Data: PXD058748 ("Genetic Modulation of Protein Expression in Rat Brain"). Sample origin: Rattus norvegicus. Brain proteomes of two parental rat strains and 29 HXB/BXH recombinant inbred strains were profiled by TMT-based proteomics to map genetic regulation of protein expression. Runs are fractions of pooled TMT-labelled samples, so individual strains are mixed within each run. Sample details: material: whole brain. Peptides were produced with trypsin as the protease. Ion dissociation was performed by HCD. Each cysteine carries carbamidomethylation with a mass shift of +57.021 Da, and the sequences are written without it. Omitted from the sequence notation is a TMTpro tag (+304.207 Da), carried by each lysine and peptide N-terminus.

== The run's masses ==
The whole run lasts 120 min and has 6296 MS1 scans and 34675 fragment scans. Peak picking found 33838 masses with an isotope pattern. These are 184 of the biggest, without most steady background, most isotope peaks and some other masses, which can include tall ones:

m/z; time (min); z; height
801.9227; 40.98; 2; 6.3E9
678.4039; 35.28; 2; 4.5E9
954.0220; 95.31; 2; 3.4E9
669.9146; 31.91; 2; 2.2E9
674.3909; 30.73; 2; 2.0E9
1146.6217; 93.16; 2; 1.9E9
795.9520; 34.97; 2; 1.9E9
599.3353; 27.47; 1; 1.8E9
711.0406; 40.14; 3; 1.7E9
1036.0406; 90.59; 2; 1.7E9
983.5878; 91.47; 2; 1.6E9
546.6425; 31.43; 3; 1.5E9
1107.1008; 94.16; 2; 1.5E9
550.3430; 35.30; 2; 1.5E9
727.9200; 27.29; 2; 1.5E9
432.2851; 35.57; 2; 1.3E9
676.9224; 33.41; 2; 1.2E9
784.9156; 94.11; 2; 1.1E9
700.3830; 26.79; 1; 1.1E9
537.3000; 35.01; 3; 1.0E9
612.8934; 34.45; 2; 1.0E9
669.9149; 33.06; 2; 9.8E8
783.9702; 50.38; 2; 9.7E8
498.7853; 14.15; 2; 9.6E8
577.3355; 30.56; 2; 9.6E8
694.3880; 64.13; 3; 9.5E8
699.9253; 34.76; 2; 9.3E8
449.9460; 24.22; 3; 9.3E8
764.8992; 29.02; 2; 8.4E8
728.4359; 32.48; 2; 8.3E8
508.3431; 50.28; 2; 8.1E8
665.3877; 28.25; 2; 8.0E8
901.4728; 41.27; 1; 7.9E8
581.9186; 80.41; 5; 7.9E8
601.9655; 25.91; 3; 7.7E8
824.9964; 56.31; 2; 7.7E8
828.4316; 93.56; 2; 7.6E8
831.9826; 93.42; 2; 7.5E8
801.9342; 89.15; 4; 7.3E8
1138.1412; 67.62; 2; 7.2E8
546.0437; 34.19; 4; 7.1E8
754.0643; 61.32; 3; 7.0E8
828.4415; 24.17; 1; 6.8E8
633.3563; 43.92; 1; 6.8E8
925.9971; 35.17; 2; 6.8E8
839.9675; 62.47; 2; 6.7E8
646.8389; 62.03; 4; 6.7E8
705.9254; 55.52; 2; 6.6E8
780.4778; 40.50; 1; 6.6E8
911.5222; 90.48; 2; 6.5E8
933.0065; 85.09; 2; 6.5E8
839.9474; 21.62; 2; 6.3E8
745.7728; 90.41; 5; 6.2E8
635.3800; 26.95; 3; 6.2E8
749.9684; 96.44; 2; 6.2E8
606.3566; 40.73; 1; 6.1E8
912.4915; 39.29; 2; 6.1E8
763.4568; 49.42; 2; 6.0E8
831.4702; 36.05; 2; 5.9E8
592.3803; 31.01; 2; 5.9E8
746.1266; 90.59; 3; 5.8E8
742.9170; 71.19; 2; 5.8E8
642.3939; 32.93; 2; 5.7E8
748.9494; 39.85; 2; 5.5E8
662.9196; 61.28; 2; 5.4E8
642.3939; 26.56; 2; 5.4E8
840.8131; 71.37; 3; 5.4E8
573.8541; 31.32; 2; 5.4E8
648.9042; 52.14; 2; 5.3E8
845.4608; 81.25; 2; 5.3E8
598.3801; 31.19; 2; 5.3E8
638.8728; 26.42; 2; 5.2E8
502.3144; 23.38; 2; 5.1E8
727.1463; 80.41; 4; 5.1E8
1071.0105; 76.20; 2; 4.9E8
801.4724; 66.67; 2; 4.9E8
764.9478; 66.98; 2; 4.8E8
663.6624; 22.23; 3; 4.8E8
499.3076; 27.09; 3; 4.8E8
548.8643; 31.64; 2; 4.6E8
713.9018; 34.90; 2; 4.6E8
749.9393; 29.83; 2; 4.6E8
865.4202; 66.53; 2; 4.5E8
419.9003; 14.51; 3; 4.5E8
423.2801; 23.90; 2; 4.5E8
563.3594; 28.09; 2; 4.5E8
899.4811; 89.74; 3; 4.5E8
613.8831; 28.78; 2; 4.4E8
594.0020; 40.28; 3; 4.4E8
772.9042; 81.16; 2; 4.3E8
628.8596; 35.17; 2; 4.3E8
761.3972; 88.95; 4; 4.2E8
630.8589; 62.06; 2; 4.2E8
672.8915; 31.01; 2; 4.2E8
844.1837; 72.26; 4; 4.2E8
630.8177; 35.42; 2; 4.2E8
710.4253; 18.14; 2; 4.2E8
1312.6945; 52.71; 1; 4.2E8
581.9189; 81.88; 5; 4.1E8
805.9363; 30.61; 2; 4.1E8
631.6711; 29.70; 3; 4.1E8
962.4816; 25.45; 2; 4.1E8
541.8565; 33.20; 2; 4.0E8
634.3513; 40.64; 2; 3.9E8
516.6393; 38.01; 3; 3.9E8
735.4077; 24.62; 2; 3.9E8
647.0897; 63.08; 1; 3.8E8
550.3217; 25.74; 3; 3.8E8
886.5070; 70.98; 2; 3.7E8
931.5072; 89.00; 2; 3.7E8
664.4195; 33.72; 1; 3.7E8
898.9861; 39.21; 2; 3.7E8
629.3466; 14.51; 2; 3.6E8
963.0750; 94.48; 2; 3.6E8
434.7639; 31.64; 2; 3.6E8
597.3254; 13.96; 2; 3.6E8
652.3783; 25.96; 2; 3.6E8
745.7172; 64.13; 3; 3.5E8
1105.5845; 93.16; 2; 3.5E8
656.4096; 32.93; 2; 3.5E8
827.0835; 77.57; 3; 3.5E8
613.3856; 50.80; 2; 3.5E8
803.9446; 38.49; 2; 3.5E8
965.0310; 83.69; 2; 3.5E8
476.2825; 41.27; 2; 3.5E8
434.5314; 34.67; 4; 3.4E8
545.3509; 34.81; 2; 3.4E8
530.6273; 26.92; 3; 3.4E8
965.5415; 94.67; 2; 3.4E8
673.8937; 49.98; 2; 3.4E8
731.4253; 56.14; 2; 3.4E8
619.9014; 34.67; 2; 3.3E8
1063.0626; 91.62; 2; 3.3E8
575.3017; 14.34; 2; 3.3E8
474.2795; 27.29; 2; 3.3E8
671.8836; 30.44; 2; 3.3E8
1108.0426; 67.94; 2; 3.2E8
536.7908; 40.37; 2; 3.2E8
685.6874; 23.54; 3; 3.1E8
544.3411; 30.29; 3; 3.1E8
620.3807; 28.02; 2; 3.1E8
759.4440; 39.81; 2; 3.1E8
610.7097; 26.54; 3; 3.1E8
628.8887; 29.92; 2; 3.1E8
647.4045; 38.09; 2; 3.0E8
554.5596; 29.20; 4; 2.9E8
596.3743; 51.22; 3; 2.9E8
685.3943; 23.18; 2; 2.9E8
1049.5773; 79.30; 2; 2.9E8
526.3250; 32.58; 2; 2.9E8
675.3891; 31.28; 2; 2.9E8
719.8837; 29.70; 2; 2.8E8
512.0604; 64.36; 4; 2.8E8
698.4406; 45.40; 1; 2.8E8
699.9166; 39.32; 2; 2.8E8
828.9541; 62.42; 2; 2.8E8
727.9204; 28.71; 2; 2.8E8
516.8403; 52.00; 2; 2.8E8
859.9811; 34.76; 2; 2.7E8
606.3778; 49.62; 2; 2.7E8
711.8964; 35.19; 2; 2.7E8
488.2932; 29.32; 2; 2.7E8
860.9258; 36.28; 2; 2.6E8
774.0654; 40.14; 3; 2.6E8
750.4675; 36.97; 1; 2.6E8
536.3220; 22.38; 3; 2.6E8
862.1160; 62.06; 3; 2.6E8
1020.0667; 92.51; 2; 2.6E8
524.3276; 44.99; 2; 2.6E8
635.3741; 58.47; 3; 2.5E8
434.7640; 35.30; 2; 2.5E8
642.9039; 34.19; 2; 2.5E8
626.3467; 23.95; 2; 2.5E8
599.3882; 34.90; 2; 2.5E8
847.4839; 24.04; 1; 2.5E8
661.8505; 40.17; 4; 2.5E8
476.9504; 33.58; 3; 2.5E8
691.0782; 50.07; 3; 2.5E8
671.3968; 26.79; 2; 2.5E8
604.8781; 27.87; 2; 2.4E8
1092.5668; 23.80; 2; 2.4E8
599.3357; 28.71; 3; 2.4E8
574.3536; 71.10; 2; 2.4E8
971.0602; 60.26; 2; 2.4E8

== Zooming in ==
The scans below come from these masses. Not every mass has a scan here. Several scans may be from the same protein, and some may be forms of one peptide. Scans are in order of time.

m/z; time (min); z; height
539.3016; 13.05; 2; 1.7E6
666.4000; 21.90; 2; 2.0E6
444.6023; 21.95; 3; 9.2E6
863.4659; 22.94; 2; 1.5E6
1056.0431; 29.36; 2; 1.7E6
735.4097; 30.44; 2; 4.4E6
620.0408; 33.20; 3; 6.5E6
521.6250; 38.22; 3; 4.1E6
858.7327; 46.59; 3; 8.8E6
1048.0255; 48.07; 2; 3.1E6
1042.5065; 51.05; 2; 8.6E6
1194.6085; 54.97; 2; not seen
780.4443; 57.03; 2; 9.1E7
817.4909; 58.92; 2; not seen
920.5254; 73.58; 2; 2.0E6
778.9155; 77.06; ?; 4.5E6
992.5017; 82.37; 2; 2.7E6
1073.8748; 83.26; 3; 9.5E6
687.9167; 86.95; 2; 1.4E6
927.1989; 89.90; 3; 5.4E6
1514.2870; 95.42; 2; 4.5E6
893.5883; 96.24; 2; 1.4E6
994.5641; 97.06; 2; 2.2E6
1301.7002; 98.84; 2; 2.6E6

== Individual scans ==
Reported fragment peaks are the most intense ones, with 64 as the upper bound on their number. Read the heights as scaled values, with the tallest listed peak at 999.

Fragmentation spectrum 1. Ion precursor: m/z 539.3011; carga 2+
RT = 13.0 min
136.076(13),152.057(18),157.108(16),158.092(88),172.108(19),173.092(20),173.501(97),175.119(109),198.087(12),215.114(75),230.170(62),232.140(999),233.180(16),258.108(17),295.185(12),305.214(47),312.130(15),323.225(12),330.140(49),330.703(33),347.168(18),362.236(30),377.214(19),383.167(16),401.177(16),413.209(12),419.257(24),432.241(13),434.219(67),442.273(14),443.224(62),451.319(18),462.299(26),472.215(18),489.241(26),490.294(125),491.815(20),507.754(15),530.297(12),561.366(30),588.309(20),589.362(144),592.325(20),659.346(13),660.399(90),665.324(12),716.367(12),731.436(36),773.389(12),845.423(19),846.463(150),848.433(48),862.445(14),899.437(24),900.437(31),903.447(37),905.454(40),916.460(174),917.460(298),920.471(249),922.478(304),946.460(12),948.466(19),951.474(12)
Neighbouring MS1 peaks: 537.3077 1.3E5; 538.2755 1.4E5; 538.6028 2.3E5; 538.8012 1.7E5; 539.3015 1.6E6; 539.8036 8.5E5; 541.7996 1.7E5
First choice: GGAVAADGR (99%)
What each peak is: y1 +R (175.119); y2 +G (232.140); y3 +D (347.168); y5 +AA (489.241); y6 +V (588.309); y7 +A (659.346); y8 +G (716.367); b1 +G (362.236); b2 +G (419.257); b3 +A (490.294); b4 +V (589.362); b5 +A (660.399); b6 +A (731.436); b7 +D (846.463); y1-18 (157.108); y1-17 (158.092); y2-17 (215.114); y3-17 (330.140); y4-17 (401.177); y5-17 (472.215); a3 (462.299); a4 (561.366); precursor-18(2+) (530.297); int. AAD (258.108); cleaved tag (305.214)

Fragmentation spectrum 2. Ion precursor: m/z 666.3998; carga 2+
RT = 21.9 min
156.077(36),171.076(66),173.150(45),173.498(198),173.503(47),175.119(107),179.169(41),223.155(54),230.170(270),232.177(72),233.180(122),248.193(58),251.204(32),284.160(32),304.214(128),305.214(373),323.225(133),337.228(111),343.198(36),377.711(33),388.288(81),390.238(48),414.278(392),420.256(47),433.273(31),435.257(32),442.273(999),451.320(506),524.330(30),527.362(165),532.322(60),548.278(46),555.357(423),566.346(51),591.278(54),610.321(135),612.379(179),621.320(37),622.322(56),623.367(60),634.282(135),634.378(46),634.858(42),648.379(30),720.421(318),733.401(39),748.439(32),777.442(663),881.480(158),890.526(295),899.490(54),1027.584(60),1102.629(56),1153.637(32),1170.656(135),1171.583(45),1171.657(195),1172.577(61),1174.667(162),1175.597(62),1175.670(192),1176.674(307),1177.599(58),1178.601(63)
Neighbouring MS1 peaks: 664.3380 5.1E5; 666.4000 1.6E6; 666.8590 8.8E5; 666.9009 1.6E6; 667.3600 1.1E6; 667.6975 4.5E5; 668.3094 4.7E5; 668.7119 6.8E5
First choice: HIGPGDK (99%)
What each peak is: y1 +K (451.320); y2 +D (566.346); y3 +G (623.367); y4 +P (720.421); y5 +G (777.442); y6 +I (890.526); b1 +H (442.273); b2 +I (555.357); b3 +G (612.379); b6 +PGD (881.480); b5-18 (748.439); a1 (414.278); a2 (527.362); cleaved tag (305.214)

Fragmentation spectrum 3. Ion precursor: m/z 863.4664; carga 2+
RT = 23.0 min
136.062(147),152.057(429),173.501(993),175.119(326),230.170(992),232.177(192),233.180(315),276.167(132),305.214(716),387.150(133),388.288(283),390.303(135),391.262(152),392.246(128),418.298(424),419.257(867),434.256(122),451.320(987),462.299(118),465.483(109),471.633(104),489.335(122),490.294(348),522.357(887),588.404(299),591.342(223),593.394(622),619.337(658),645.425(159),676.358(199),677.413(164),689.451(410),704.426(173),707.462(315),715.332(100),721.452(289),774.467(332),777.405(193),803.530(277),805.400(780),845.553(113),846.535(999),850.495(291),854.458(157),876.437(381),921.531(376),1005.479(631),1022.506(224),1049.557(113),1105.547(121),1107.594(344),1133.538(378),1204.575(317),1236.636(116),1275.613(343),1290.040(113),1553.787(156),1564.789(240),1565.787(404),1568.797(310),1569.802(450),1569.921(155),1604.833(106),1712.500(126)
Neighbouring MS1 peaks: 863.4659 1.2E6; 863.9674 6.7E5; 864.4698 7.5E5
First choice: NAEGEAEQAAK (99%)
What each peak is: y1 +K (451.320); y2 +A (522.357); y3 +A (593.394); y4 +Q (721.452); y5 +E (850.495); y6 +A (921.531); y8 +GE (1107.594); y9 +E (1236.636); b1 +N (419.257); b2 +A (490.294); b3 +E (619.337); b4 +G (676.358); b5 +E (805.400); b6 +A (876.437); b7 +E (1005.479); b8 +Q (1133.538); b9 +A (1204.575); b10 +A (1275.613); y4-17 (704.426); a1 (391.262); a2 (462.299); a3 (591.342); a5 (777.405); a8 (1105.547); precursor-18(2+) (854.458); int. AEGE (387.150); cleaved tag (305.214)

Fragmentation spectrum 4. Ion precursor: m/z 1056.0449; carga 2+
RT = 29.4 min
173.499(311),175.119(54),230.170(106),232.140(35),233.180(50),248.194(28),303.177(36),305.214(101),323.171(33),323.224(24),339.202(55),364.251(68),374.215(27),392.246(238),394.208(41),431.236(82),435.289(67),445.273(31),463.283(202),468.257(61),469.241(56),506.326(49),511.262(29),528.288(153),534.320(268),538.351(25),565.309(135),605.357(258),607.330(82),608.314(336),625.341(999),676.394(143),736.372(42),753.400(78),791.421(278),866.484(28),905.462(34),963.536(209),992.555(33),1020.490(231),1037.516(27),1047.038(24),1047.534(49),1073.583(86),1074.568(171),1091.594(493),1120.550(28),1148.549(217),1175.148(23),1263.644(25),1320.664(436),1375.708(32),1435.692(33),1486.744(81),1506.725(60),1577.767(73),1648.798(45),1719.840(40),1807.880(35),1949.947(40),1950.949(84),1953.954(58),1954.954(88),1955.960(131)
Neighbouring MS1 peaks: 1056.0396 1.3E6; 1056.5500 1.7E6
First choice: SAAAADGGDQPLQPPGAAGR (99%)
What each peak is: y1 +R (175.119); y2 +G (232.140); y3 +A (303.177); y4 +A (374.215); y5 +G (431.236); y6 +P (528.288); y7 +P (625.341); y8 +Q (753.400); y9 +L (866.484); y10 +P (963.536); y11 +Q (1091.594); y13 +GD (1263.644); y14 +G (1320.664); y15 +D (1435.692); y16 +A (1506.725); y17 +A (1577.767); y18 +A (1648.798); y19 +A (1719.840); b1 +S (392.246); b2 +A (463.283); b3 +A (534.320); b4 +A (605.357); b5 +A (676.394); b6 +D (791.421); b8 +GG (905.462); b9 +D (1020.490); b10 +Q (1148.549); b13 +PLQ (1486.744); y6-17 (511.262); y7-17 (608.314); y8-17 (736.372); y11-17 (1074.568); b2-18 (445.273); a1 (364.251); a2 (435.289); a3 (506.326); a10 (1120.550); precursor-18(2+) (1047.038); precursor-17(2+) (1047.534); int. QPP (323.171); int. QPL (339.202); int. PPGAA (394.208); cleaved tag (305.214)

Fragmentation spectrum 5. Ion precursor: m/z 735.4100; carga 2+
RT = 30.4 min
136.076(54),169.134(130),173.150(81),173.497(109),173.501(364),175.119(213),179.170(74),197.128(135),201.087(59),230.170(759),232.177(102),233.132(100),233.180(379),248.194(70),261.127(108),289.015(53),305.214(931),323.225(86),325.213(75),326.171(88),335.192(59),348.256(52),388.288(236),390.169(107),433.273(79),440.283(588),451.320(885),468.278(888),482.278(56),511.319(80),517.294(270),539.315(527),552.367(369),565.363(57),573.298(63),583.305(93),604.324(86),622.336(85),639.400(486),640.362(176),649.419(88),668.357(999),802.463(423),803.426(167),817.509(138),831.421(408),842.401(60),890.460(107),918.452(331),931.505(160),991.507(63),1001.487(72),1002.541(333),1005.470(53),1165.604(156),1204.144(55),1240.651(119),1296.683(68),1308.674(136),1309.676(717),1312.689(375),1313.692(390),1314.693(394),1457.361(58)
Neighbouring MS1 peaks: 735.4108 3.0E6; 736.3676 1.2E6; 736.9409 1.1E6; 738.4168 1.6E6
First choice: YAEYSTK (99%)
What each peak is: y1 +K (451.320); y2 +T (552.367); y3 +S (639.400); y4 +Y (802.463); y5 +E (931.505); y6 +A (1002.541); b1 +Y (468.278); b2 +A (539.315); b3 +E (668.357); b4 +Y (831.421); b5 +S (918.452); b6-18 (1001.487); a1 (440.283); a2 (511.319); a3 (640.362); a4 (803.426); a5 (890.460); int. AE (201.087); immonium Y (136.076); cleaved tag (305.214)

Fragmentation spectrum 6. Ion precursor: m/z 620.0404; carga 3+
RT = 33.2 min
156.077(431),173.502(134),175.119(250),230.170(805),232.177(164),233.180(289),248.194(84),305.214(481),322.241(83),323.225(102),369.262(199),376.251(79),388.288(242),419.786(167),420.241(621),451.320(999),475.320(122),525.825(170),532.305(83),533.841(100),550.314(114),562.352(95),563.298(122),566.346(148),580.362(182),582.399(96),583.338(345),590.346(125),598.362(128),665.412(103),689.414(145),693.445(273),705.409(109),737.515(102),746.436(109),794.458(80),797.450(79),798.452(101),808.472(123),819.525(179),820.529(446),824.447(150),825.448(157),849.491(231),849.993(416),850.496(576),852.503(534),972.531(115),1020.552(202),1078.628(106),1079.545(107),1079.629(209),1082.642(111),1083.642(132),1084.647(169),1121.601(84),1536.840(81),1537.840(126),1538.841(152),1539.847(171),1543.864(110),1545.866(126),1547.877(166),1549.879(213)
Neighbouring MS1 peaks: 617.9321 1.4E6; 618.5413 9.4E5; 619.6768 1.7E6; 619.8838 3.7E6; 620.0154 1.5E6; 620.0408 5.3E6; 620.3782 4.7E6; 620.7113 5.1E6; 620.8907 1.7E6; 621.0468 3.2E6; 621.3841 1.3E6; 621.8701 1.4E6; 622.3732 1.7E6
First choice: KTPDDIEK (99%)
What each peak is: y1 +K (451.320); y2 +E (580.362); y3 +I (693.445); y4 +D (808.472); y6 +PD (1020.552); y7 +T (1121.601); b1 +K (737.515); b1(2+) (369.262); b2(2+) +T (419.786); b4(2+) +PD (525.825); b5(2+) +D (583.338); y2-18 (562.352); cleaved tag (305.214)

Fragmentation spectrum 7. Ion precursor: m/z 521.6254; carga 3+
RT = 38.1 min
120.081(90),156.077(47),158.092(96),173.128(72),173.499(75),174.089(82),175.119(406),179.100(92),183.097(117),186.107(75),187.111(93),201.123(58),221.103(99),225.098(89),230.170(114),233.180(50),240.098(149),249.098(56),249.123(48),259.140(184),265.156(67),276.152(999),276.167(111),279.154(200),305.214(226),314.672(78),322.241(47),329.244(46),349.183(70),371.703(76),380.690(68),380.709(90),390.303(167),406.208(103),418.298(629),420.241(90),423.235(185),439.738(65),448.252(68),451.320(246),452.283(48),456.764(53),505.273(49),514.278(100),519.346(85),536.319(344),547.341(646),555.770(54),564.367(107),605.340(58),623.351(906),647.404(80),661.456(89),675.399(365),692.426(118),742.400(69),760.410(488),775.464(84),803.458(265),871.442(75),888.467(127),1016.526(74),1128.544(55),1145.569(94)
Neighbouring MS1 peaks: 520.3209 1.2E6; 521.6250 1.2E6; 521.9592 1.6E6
First choice: LEQQHSLFTR (99%)
What each peak is: y1 +R (175.119); y2 +T (276.167); y3 +F (423.235); y4 +L (536.319); y5 +S (623.351); y6 +H (760.410); y6(2+) (380.709); y7 +Q (888.467); y8 +Q (1016.526); y9 +E (1145.569); b1 +L (418.298); b2 +E (547.341); b3 +Q (675.399); b4 +Q (803.458); b6(2+) +HS (514.278); y1-17 (158.092); y2-17 (259.140); y3-17 (406.208); y5-18 (605.340); y6-18 (742.400); y6-18(2+) (371.703); y7-17 (871.442); y9-17 (1128.544); b6-18(2+) (505.273); a1 (390.303); a2 (519.346); a3 (647.404); a4 (775.464); int. SL-28 (173.128); int. SL (201.123); int. HS (225.098); int. FT (249.123); immonium F (120.081); cleaved tag (305.214)

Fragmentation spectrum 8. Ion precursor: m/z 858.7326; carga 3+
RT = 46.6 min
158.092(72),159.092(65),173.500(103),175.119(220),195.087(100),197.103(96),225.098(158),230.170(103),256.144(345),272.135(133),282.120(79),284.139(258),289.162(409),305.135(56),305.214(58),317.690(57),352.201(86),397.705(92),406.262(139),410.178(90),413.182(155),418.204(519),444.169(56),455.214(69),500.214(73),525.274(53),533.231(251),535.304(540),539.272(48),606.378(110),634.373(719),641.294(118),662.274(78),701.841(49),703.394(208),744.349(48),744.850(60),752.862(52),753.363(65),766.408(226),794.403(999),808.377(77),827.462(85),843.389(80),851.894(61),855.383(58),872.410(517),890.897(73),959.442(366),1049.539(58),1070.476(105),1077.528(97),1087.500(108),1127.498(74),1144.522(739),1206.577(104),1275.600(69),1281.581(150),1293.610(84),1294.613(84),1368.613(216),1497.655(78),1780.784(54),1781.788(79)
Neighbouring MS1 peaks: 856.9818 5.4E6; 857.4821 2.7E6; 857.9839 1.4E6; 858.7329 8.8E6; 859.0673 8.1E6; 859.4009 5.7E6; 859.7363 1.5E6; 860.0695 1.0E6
First choice: TEVCPWESHGQSPLEDENR (99%)
What each peak is: y1 +R (175.119); y2 +N (289.162); y3 +E (418.204); y4 +D (533.231); y5 +E (662.274); y7 +PL (872.410); y8 +S (959.442); y9 +Q (1087.500); y10 +G (1144.522); y11 +H (1281.581); y11(2+) (641.294); y12 +S (1368.613); y13 +E (1497.655); y15 +PW (1780.784); y15(2+) (890.897); b1 +T (406.262); b2 +E (535.304); b3 +V (634.373); b4 +C (794.403); b6 +PW (1077.528); b7 +E (1206.577); b8 +S (1293.610); b10(2+) +HG (744.349); b11(2+) +Q (808.377); b12(2+) +S (851.894); y1-17 (158.092); y2-17 (272.135); y7-17 (855.383); y9-17 (1070.476); y10-17 (1127.498); b8-18 (1275.600); b12-17(2+) (843.389); a3 (606.378); a4 (766.408); a6 (1049.539); int. HG (195.087); int. SH-28 (197.103); int. SH (225.098); int. PW-28 (256.144); int. SHG (282.120); int. PW (284.139); int. SHGQ (410.178); int. PWE (413.182); int. CPW (444.169); int. PLED (455.214); int. PWES (500.214); immonium W (159.092); cleaved tag (305.214); b10(2+) 13C (744.850); b8 13C (1294.613); y15 13C (1781.788)

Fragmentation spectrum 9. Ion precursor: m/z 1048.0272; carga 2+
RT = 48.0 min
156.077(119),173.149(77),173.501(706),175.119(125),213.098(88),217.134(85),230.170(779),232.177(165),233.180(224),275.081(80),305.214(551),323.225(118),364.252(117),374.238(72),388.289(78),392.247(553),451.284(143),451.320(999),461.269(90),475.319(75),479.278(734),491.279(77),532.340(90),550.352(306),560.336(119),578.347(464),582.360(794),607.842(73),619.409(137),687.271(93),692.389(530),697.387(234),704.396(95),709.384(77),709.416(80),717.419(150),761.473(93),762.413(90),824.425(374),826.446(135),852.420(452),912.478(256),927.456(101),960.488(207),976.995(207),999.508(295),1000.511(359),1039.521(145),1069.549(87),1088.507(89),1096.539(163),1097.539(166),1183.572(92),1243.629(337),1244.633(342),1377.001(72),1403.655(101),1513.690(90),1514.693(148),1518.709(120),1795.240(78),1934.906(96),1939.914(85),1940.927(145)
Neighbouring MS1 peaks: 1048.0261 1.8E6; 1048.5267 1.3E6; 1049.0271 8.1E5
First choice: SSVNCPFSSQDMK (99%)
What each peak is: y1 +K (451.320); y2 +M (582.360); y3 +D (697.387); y5 +SQ (912.478); y6 +S (999.508); y8 +PF (1243.629); y9 +C (1403.655); b1 +S (392.247); b2 +S (479.278); b3 +V (578.347); b4 +N (692.389); b5 +C (852.420); b7 +PF (1096.539); b8 +S (1183.572); b11 +SQD (1513.690); b2-18 (461.269); b3-18 (560.336); a1 (364.252); a2 (451.284); a3 (550.352); a5 (824.425); precursor-17(2+) (1039.521); int. NC (275.081); cleaved tag (305.214); y6 13C (1000.511); b7 13C (1097.539); y8 13C (1244.633); b11 13C (1514.693)

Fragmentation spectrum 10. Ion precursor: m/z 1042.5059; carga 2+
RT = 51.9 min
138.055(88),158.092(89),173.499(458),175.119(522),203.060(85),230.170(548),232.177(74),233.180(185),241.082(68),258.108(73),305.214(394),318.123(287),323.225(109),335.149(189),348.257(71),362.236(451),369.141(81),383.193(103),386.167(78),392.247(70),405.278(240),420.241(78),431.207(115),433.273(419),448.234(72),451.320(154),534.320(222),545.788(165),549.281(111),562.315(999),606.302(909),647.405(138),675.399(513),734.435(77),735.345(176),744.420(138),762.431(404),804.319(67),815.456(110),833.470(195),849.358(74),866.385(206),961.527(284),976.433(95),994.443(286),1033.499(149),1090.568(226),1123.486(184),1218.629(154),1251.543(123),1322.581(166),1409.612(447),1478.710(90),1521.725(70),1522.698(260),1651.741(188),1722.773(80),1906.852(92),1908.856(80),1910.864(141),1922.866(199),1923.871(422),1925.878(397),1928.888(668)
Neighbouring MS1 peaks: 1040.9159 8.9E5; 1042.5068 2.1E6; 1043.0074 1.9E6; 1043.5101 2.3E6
First choice: GAELSAQEQMEGTLCR (99%)
What each peak is: y1 +R (175.119); y2 +C (335.149); y3 +L (448.234); y4 +T (549.281); y5 +G (606.302); y6 +E (735.345); y7 +M (866.385); y8 +Q (994.443); y9 +E (1123.486); y10 +Q (1251.543); y11 +A (1322.581); y12 +S (1409.612); y13 +L (1522.698); y14 +E (1651.741); y15 +A (1722.773); b1 +G (362.236); b2 +A (433.273); b3 +E (562.315); b4 +L (675.399); b5 +S (762.431); b6 +A (833.470); b7 +Q (961.527); b8 +E (1090.568); b9 +Q (1218.629); b11 +ME (1478.710); y1-17 (158.092); y2-17 (318.123); y3-17 (431.207); y7-17 (849.358); y8-18 (976.433); b5-18 (744.420); b6-18 (815.456); a2 (405.278); a3 (534.320); a4 (647.405); a5 (734.435); precursor-18(2+) (1033.499); int. QE (258.108); int. QEQ (386.167); cleaved tag (305.214)

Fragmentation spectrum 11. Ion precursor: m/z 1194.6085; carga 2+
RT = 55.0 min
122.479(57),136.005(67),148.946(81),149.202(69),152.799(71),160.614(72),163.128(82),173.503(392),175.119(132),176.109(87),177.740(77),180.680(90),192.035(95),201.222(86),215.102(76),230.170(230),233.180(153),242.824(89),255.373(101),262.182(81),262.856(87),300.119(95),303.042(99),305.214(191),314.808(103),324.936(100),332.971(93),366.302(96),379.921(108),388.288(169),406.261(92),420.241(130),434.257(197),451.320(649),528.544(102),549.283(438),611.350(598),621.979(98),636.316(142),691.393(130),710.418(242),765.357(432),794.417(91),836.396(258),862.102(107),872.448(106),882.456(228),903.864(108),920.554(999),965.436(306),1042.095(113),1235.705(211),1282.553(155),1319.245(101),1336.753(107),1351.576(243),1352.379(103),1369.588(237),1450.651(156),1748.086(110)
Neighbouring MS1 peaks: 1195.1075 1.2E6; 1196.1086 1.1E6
First choice: EDSEAESTESVPLVCK (99%)
What each peak is: y1 +K (451.320); y2 +C (611.350); y3 +V (710.418); y5 +PL (920.554); y8 +ESV (1235.705); y9 +T (1336.753); b1 +E (434.257); b2 +D (549.283); b3 +S (636.316); b4 +E (765.357); b5 +A (836.396); b6 +E (965.436); b9 +STE (1282.553); b10 +S (1369.588); b10-18 (1351.576); b11-18 (1450.651); a1 (406.261); cleaved tag (305.214)

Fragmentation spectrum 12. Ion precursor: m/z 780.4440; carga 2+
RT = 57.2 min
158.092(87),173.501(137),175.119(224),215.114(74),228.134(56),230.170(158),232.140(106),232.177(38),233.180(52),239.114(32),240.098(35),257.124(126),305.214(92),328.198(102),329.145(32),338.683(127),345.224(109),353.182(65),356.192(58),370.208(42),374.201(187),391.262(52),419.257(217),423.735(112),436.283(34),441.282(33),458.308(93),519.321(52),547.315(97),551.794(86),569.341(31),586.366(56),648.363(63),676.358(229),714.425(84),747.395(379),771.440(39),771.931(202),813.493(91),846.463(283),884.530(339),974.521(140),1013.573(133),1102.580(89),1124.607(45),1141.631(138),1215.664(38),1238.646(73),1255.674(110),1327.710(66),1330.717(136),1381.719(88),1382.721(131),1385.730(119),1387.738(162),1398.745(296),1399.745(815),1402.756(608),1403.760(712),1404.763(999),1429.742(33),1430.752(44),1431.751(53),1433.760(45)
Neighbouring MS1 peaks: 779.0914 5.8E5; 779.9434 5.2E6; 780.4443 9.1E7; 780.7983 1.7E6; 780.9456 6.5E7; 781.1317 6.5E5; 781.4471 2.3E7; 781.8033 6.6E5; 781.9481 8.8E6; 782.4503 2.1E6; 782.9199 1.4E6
First choice: NQEAVQQLLGR (99%)
What each peak is: y1 +R (175.119); y2 +G (232.140); y3 +L (345.224); y4 +L (458.308); y5 +Q (586.366); y6 +Q (714.425); y7 +V (813.493); y8 +A (884.530); y9 +E (1013.573); y10 +Q (1141.631); b1 +N (419.257); b2 +Q (547.315); b3 +E (676.358); b4 +A (747.395); b5 +V (846.463); b6 +Q (974.521); b7 +Q (1102.580); b8 +L (1215.664); y1-17 (158.092); y2-17 (215.114); y3-17 (328.198); y4-17 (441.282); y5-17 (569.341); y10-17 (1124.607); a1 (391.262); a2 (519.321); a3 (648.363); precursor-18(2+) (771.440); precursor-17(2+) (771.931); int. QEA (329.145); int. VQQ (356.192); int. QQL (370.208); cleaved tag (305.214)

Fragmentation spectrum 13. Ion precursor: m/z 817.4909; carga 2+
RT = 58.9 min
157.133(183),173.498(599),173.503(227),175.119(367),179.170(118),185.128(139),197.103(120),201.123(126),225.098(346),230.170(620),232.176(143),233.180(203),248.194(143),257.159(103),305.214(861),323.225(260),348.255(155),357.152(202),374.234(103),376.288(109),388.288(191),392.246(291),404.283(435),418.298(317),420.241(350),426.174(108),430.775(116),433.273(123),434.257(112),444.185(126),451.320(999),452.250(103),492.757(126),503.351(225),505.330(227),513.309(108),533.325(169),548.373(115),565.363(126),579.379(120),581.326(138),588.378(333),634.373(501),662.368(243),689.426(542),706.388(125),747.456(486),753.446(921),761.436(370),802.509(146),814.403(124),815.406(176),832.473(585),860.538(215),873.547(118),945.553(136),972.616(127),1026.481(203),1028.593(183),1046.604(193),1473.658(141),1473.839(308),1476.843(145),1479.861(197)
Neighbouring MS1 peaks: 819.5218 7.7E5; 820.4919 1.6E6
First choice: DLEVALTHK (99%)
What each peak is: y1 +K (451.320); y2 +H (588.378); y3 +T (689.426); y4 +L (802.509); y5 +A (873.547); y6 +V (972.616); b1 +D (420.241); b2 +L (533.325); b3 +E (662.368); b4 +V (761.436); b5 +A (832.473); b6 +L (945.553); b7 +T (1046.604); b7-18 (1028.593); a1 (392.246); a2 (505.330); a3 (634.373); cleaved tag (305.214)

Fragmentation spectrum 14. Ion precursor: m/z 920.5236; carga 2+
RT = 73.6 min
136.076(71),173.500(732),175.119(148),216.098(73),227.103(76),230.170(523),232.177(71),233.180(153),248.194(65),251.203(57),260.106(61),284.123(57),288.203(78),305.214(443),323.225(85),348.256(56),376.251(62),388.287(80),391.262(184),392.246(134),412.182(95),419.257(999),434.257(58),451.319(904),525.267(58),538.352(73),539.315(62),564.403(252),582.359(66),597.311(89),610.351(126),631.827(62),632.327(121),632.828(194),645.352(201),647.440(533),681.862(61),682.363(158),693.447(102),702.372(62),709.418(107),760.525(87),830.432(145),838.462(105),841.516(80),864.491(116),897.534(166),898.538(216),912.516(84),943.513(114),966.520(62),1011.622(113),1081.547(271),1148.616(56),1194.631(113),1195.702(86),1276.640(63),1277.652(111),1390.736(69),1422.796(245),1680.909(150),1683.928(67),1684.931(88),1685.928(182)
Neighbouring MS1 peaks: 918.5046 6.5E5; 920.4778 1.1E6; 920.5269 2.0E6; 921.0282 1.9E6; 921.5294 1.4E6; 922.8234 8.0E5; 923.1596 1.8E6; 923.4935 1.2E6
First choice: NPEGQLGFELK (99%)
What each peak is: y1 +K (451.319); y2 +L (564.403); y3 +E (693.447); y5 +GF (897.534); y8 +GQL (1195.702); b1 +N (419.257); b3 +PE (645.352); b4 +G (702.372); b5 +Q (830.432); b6 +L (943.513); b9 +GFE (1276.640); a1 (391.262); int. PEG (284.123); int. PEGQ (412.182); int. PEGQL (525.267); cleaved tag (305.214)

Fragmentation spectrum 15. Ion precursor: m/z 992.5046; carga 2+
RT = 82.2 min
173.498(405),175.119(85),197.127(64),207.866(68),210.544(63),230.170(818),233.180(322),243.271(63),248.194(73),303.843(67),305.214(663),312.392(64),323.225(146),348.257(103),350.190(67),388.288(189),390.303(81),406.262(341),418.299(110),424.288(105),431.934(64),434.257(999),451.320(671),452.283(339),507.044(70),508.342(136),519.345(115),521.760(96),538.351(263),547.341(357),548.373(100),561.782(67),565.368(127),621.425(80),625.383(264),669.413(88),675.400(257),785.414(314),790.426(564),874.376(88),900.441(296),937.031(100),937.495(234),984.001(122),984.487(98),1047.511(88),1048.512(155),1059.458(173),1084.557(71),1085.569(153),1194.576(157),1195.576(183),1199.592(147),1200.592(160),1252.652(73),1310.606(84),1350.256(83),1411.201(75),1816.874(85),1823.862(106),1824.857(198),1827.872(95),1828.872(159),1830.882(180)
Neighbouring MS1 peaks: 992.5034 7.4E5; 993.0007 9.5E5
First choice: EIQDFFDCSSK (99%)
What each peak is: y1 +K (451.320); y2 +S (538.351); y3 +S (625.383); y4 +C (785.414); y5 +D (900.441); y6 +F (1047.511); y7 +F (1194.576); b1 +E (434.257); b2 +I (547.341); b3 +Q (675.400); b4 +D (790.426); b5 +F (937.495); b6 +F (1084.557); b7 +D (1199.592); a1 (406.262); a2 (519.345); cleaved tag (305.214); y7 13C (1195.576); b7 13C (1200.592)

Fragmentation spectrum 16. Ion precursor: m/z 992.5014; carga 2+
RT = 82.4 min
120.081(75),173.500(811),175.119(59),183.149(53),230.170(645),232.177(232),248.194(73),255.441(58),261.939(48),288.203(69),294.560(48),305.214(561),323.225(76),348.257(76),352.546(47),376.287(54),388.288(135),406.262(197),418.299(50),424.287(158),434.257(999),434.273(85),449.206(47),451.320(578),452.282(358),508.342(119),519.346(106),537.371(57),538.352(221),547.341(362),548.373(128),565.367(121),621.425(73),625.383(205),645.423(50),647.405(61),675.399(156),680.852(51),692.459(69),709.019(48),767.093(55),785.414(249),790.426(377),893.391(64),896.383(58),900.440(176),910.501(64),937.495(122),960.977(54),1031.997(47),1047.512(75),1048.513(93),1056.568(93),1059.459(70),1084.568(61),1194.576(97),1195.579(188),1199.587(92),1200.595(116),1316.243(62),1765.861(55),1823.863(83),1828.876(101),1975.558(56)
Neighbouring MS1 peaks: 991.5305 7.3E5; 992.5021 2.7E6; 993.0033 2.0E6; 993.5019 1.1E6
The same precursor as scan 15 and at about the same time. Recurring here: scan 15's b7, y1, y2, y3, y4, y5, y6 and y7.
First choice: EIQDFFDCSSK (99%)
What each peak is: y1 +K (451.320); y2 +S (538.352); y3 +S (625.383); y4 +C (785.414); y5 +D (900.440); y6 +F (1047.512); y7 +F (1194.576); b1 +E (434.257); b2 +I (547.341); b3 +Q (675.399); b4 +D (790.426); b5 +F (937.495); b6 +F (1084.568); b7 +D (1199.587); a1 (406.262); a2 (519.346); a3 (647.405); a6 (1056.568); immonium F (120.081); cleaved tag (305.214); y6 13C (1048.513); b7 13C (1200.595)

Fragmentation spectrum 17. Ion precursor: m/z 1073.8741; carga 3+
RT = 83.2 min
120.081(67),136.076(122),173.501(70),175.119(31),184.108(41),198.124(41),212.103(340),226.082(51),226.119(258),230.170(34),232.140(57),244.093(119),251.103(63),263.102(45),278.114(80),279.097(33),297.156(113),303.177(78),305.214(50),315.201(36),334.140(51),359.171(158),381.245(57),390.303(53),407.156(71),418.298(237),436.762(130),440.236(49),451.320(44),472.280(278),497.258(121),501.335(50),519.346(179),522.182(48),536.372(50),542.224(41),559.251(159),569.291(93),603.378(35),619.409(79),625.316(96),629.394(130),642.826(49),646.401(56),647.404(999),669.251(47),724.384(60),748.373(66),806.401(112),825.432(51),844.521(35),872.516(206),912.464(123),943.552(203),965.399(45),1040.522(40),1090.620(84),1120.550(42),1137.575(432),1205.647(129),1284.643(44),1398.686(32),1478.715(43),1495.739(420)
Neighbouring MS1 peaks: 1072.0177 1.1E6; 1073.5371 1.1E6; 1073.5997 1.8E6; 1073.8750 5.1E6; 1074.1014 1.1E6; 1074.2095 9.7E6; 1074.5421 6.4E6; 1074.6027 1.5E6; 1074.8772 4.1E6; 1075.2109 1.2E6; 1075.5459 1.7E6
First choice: LTQPQAFDYNEIPNFPQSTVQGHAGR (99%)
What each peak is: y1 +R (175.119); y2 +G (232.140); y3 +A (303.177); y4 +H (440.236); y5 +G (497.258); y6 +Q (625.316); y7 +V (724.384); y8 +T (825.432); y9 +S (912.464); y10 +Q (1040.522); y11 +P (1137.575); y11(2+) (569.291); y12 +F (1284.643); y12(2+) (642.826); y13 +N (1398.686); y14 +P (1495.739); y14(2+) (748.373); b1 +L (418.298); b2 +T (519.346); b3 +Q (647.404); b5 +PQ (872.516); b6 +A (943.552); b7 +F (1090.620); b8 +D (1205.647); y11-17 (1120.550); y14-17 (1478.715); b2-18 (501.335); b3-18 (629.394); a1 (390.303); a3 (619.409); a5 (844.521); int. PN-28 (184.108); int. QP-28 (198.124); int. PN (212.103); int. NE-18 (226.082); int. QP (226.119); int. NE (244.093); int. DY-28 (251.103); int. FD (263.102); int. YN (278.114); int. DY (279.097); int. PQA (297.156); int. AFD (334.140); int. PNF (359.171); int. YNE (407.156); int. DYNE (522.182); int. PQAFD (559.251); immonium F (120.081); immonium Y (136.076); cleaved tag (305.214)

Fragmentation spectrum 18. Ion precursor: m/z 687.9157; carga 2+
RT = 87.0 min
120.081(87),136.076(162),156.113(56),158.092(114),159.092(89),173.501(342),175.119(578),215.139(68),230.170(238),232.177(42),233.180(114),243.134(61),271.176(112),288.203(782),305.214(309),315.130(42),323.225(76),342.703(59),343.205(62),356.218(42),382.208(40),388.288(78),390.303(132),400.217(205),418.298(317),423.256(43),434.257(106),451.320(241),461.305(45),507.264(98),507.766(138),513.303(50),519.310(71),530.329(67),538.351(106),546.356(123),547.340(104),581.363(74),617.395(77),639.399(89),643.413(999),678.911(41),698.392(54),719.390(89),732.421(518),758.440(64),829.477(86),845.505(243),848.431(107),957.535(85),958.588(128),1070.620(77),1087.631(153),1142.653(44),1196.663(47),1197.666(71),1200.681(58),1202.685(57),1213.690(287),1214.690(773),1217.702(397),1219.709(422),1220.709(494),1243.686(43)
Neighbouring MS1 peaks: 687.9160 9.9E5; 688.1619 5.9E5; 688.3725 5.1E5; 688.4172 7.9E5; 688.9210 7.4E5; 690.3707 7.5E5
First choice: LQADLLELR (99%)
What each peak is: y1 +R (175.119); y2 +L (288.203); y4 +LE (530.329); y5 +L (643.413); y6 +D (758.440); y7 +A (829.477); y8 +Q (957.535); b1 +L (418.298); b2 +Q (546.356); b3 +A (617.395); b4 +D (732.421); b5 +L (845.505); b6 +L (958.588); b7 +E (1087.631); y1-17 (158.092); y2-17 (271.176); y3-17 (400.217); y4-17 (513.303); a1 (390.303); precursor-18(2+) (678.911); int. LE-28 (215.139); int. LE (243.134); int. QAD (315.130); int. LLE (356.218); cleaved tag (305.214)

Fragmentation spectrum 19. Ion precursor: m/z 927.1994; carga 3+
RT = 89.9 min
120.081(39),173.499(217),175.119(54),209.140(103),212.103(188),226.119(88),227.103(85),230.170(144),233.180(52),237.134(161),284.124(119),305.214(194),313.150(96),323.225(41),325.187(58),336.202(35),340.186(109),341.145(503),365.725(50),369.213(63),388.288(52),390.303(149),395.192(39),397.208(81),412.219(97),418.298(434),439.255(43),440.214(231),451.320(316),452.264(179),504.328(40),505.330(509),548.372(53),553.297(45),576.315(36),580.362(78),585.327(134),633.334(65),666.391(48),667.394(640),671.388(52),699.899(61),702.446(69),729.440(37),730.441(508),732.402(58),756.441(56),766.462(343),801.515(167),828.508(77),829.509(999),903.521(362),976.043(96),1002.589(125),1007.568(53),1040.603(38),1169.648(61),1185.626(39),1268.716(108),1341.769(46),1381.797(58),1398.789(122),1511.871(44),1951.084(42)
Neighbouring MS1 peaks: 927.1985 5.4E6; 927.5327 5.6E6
First choice: ISPQVPNEVLGPELVHVSEK (99%)
What each peak is: y1 +K (451.320); y2 +E (580.362); y3 +S (667.394); y4 +V (766.462); y5 +H (903.521); y5(2+) (452.264); y6 +V (1002.589); y9 +PEL (1341.769); y9(2+) (671.388); y10 +G (1398.789); y10(2+) (699.899); y11 +L (1511.871); y11(2+) (756.441); y15 (1951.084); y15(2+) (976.043); b1 +I (418.298); b2 +S (505.330); b4 +PQ (730.441); b5 +V (829.509); b7 +PN (1040.603); b8 +E (1169.648); b9 +V (1268.716); b10 +L (1381.797); b16(2+) (1007.568); a1 (390.303); a4 (702.446); a5 (801.515); int. VH-28 (209.140); int. PN (212.103); int. PQ (226.119); int. PE (227.103); int. VH (237.134); int. GPE (284.124); int. SPQ (313.150); int. PQV (325.187); int. VHV (336.202); int. PEL (340.186); int. PNE (341.145); int. LGPE (397.208); int. SPQV (412.219); int. PELV (439.255); int. VPNE (440.214); int. PNEVL (553.297); int. PELVH (576.315); cleaved tag (305.214)

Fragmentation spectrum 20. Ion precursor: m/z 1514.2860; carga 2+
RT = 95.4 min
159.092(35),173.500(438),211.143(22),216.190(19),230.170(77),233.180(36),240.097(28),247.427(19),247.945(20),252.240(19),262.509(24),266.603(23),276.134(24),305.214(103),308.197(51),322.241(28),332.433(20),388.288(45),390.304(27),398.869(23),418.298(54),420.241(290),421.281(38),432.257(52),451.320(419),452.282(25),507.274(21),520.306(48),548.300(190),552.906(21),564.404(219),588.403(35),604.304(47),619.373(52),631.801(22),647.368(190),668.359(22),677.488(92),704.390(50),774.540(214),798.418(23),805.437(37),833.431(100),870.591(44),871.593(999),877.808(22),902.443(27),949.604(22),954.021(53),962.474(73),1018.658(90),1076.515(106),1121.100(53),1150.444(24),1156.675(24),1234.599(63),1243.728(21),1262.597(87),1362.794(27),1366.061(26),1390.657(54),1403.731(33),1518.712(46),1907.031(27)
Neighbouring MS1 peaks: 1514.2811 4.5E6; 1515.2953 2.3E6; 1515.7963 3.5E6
First choice: DQVGEENWQQFSEQFPPLLK (99%)
What each peak is: y1 +K (451.320); y2 +L (564.404); y3 +L (677.488); y4 +P (774.540); y5 +P (871.593); y6 +F (1018.658); y9 +SEQ (1362.794); b1 +D (420.241); b2 +Q (548.300); b3 +V (647.368); b4 +G (704.390); b5 +E (833.431); b6 +E (962.474); b7 +N (1076.515); b8 +W (1262.597); b9 +Q (1390.657); b10 +Q (1518.712); a2 (520.306); a3 (619.373); a5 (805.437); a8 (1234.599); int. PL (211.143); int. QF (276.134); int. PPL (308.197); int. PPLL (421.281); immonium W (159.092); cleaved tag (305.214)

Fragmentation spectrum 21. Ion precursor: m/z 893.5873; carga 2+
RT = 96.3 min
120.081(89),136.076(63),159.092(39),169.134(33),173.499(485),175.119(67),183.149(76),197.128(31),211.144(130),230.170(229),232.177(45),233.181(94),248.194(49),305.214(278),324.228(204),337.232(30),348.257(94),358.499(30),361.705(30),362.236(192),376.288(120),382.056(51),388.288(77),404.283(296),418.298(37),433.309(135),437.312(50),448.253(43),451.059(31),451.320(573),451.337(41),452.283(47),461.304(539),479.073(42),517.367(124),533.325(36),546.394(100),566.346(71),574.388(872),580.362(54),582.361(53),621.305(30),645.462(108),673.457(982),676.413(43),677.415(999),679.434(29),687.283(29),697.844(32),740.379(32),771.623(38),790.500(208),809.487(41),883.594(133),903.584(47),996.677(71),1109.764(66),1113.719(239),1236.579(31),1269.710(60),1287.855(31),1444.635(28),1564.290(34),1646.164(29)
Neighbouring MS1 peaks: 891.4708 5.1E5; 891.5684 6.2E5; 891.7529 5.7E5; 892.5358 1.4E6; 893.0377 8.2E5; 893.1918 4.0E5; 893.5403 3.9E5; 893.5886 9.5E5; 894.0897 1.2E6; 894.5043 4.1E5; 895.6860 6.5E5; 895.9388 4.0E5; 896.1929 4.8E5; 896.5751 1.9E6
First choice: GVLVPILLPEK (99%)
What each peak is: y1 +K (451.320); y2 +E (580.362); y3 +P (677.415); y4 +L (790.500); y5 +L (903.584); y7 +PI (1113.719); b1 +G (362.236); b2 +V (461.304); b3 +L (574.388); b4 +V (673.457); b6 +PI (883.594); b7 +L (996.677); b8 +L (1109.764); a2 (433.309); a3 (546.394); a4 (645.462); int. VP-28 (169.134); int. PI-28 (183.149); int. VP (197.128); int. PI (211.144); int. PIL (324.228); int. PILL (437.312); cleaved tag (305.214)

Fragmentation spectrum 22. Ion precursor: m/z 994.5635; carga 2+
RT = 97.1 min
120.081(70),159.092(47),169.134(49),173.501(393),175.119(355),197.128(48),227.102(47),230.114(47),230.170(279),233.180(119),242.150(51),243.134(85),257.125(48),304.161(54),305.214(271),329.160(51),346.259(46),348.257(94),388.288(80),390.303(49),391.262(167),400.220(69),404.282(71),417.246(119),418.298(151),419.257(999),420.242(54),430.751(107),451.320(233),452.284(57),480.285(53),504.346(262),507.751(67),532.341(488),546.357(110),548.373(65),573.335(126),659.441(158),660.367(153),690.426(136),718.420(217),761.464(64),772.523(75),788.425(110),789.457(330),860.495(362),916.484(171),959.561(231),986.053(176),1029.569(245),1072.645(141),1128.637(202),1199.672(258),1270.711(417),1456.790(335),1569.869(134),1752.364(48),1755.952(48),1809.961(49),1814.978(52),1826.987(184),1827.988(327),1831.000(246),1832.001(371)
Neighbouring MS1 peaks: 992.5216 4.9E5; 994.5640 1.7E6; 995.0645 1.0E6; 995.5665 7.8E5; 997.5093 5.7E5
First choice: NLWAAVLQQSGVLER (99%)
What each peak is: y1 +R (175.119); y2 +E (304.161); y3 +L (417.246); y5 +GV (573.335); y6 +S (660.367); y7 +Q (788.425); y8 +Q (916.484); y9 +L (1029.569); y10 +V (1128.637); y11 +A (1199.672); y12 +A (1270.711); y13 +W (1456.790); y14 +L (1569.869); b1 +N (419.257); b2 +L (532.341); b3 +W (718.420); b4 +A (789.457); b5 +A (860.495); b6 +V (959.561); b7 +L (1072.645); y3-17 (400.220); a1 (391.262); a2 (504.346); a3 (690.426); a4 (761.464); precursor-17(2+) (986.053); int. LQ (242.150); int. LE (243.134); int. QQ (257.125); int. WAA (329.160); immonium W (159.092); cleaved tag (305.214)

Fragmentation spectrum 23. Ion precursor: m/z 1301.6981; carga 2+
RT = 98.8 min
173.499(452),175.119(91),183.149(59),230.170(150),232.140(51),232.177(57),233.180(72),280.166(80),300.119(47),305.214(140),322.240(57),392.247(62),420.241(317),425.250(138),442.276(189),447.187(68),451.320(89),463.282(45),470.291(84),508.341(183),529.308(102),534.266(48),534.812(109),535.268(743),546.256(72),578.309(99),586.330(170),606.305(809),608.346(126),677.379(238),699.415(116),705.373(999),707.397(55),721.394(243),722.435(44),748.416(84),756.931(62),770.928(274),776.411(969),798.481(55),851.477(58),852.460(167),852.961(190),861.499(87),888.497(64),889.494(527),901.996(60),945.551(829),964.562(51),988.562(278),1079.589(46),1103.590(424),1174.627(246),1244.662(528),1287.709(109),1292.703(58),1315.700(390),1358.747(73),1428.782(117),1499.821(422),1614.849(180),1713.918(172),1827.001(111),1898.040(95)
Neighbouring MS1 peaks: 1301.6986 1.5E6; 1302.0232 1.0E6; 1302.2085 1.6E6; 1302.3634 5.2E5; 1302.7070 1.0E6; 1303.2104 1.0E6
First choice: DDAVALVDAIAPSDFVLGSPIGR (90%)
What each peak is: y1 +R (175.119); y2 +G (232.140); y4 +PI (442.276); y5 +S (529.308); y6 +G (586.330); y7 +L (699.415); y8 +V (798.481); y9 +F (945.551); y12 +PSD (1244.662); y13 +A (1315.700); y14 +I (1428.782); y15 +A (1499.821); y16 +D (1614.849); y17 +V (1713.918); y18 +L (1827.001); y19 +A (1898.040); b1 +D (420.241); b2 +D (535.268); b3 +A (606.305); b4 +V (705.373); b5 +A (776.411); b6 +L (889.494); b7 +V (988.562); b8 +D (1103.590); b9 +A (1174.627); b10 +I (1287.709); b11 +A (1358.747); y4-17 (425.250); a1 (392.247); a3 (578.309); a4 (677.379); a5 (748.416); a6 (861.499); precursor-18(2+) (1292.703); int. PSD (300.119); int. PSDF (447.187); int. PSDFV (546.256); cleaved tag (305.214)

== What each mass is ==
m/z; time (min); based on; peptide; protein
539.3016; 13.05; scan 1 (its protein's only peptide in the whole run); GGAVAADGR; Dvl1 (rests on one peptide)
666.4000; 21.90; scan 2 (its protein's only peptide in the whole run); HIGPGDK; Gldc (rests on one peptide)
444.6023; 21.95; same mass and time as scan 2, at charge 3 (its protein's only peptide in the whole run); HIGPGDK; Gldc (rests on one peptide)
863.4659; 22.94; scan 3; NAEGEAEQAAK; Il1rap
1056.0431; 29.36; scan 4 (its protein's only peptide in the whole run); SAAAADGGDQPLQPPGAAGR; Xkr6 (rests on one peptide)
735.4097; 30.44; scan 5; YAEYSTK; Dgkb
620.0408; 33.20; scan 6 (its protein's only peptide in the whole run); KTPDDIEK; Usp10 (rests on one peptide)
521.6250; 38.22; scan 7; LEQQHSLFTR; Smpd3
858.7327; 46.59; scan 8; TEVCPWESHGQSPLEDENR; Gpr158
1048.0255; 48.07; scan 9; SSVNCPFSSQDMK; Dhx9
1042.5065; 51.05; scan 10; GAELSAQEQMEGTLCR; Sptbn2
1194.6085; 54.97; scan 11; EDSEAESTESVPLVCK; Gpr158
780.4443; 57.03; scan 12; NQEAVQQLLGR; Sptbn2
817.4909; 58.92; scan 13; DLEVALTHK; Mia3
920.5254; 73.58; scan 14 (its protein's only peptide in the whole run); NPEGQLGFELK; Magi2 (rests on one peptide)
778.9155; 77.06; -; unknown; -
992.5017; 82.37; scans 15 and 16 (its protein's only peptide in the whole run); EIQDFFDCSSK; Chchd1 (rests on one peptide)
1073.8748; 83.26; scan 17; LTQPQAFDYNEIPNFPQSTVQGHAGR; Pnp
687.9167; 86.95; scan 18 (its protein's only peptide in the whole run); LQADLLELR; Fkbp15 (rests on one peptide)
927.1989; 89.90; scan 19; ISPQVPNEVLGPELVHVSEK; Dlg1
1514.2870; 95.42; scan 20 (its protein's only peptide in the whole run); DQVGEENWQQFSEQFPPLLK; Tnpo2 (rests on one peptide)
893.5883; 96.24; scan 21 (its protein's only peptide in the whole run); GVLVPILLPEK; Mpdu1 (rests on one peptide)
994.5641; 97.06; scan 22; NLWAAVLQQSGVLER; Acox3
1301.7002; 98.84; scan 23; DDAVALVDAIAPSDFVLGSPIGR; Acox3

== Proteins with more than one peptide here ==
- Scans 8 and 11: 2 peptides of Metabotropic glycine receptor (Gpr158, D4A6L0). These scans cover residues 863-878 and 1065-1083 of its 1202 residues.
- Scans 10 and 12: 2 peptides of Spectrin beta chain, non-erythrocytic 2 (Sptbn2, Q9QWN8). These scans cover residues 1263-1273 and 2212-2227 of its 2388 residues.
- Scans 22 and 23: 2 peptides of Peroxisomal acyl-coenzyme A oxidase 3 (Acox3, Q63448). These scans cover residues 635-657 and 665-679 of its 700 residues.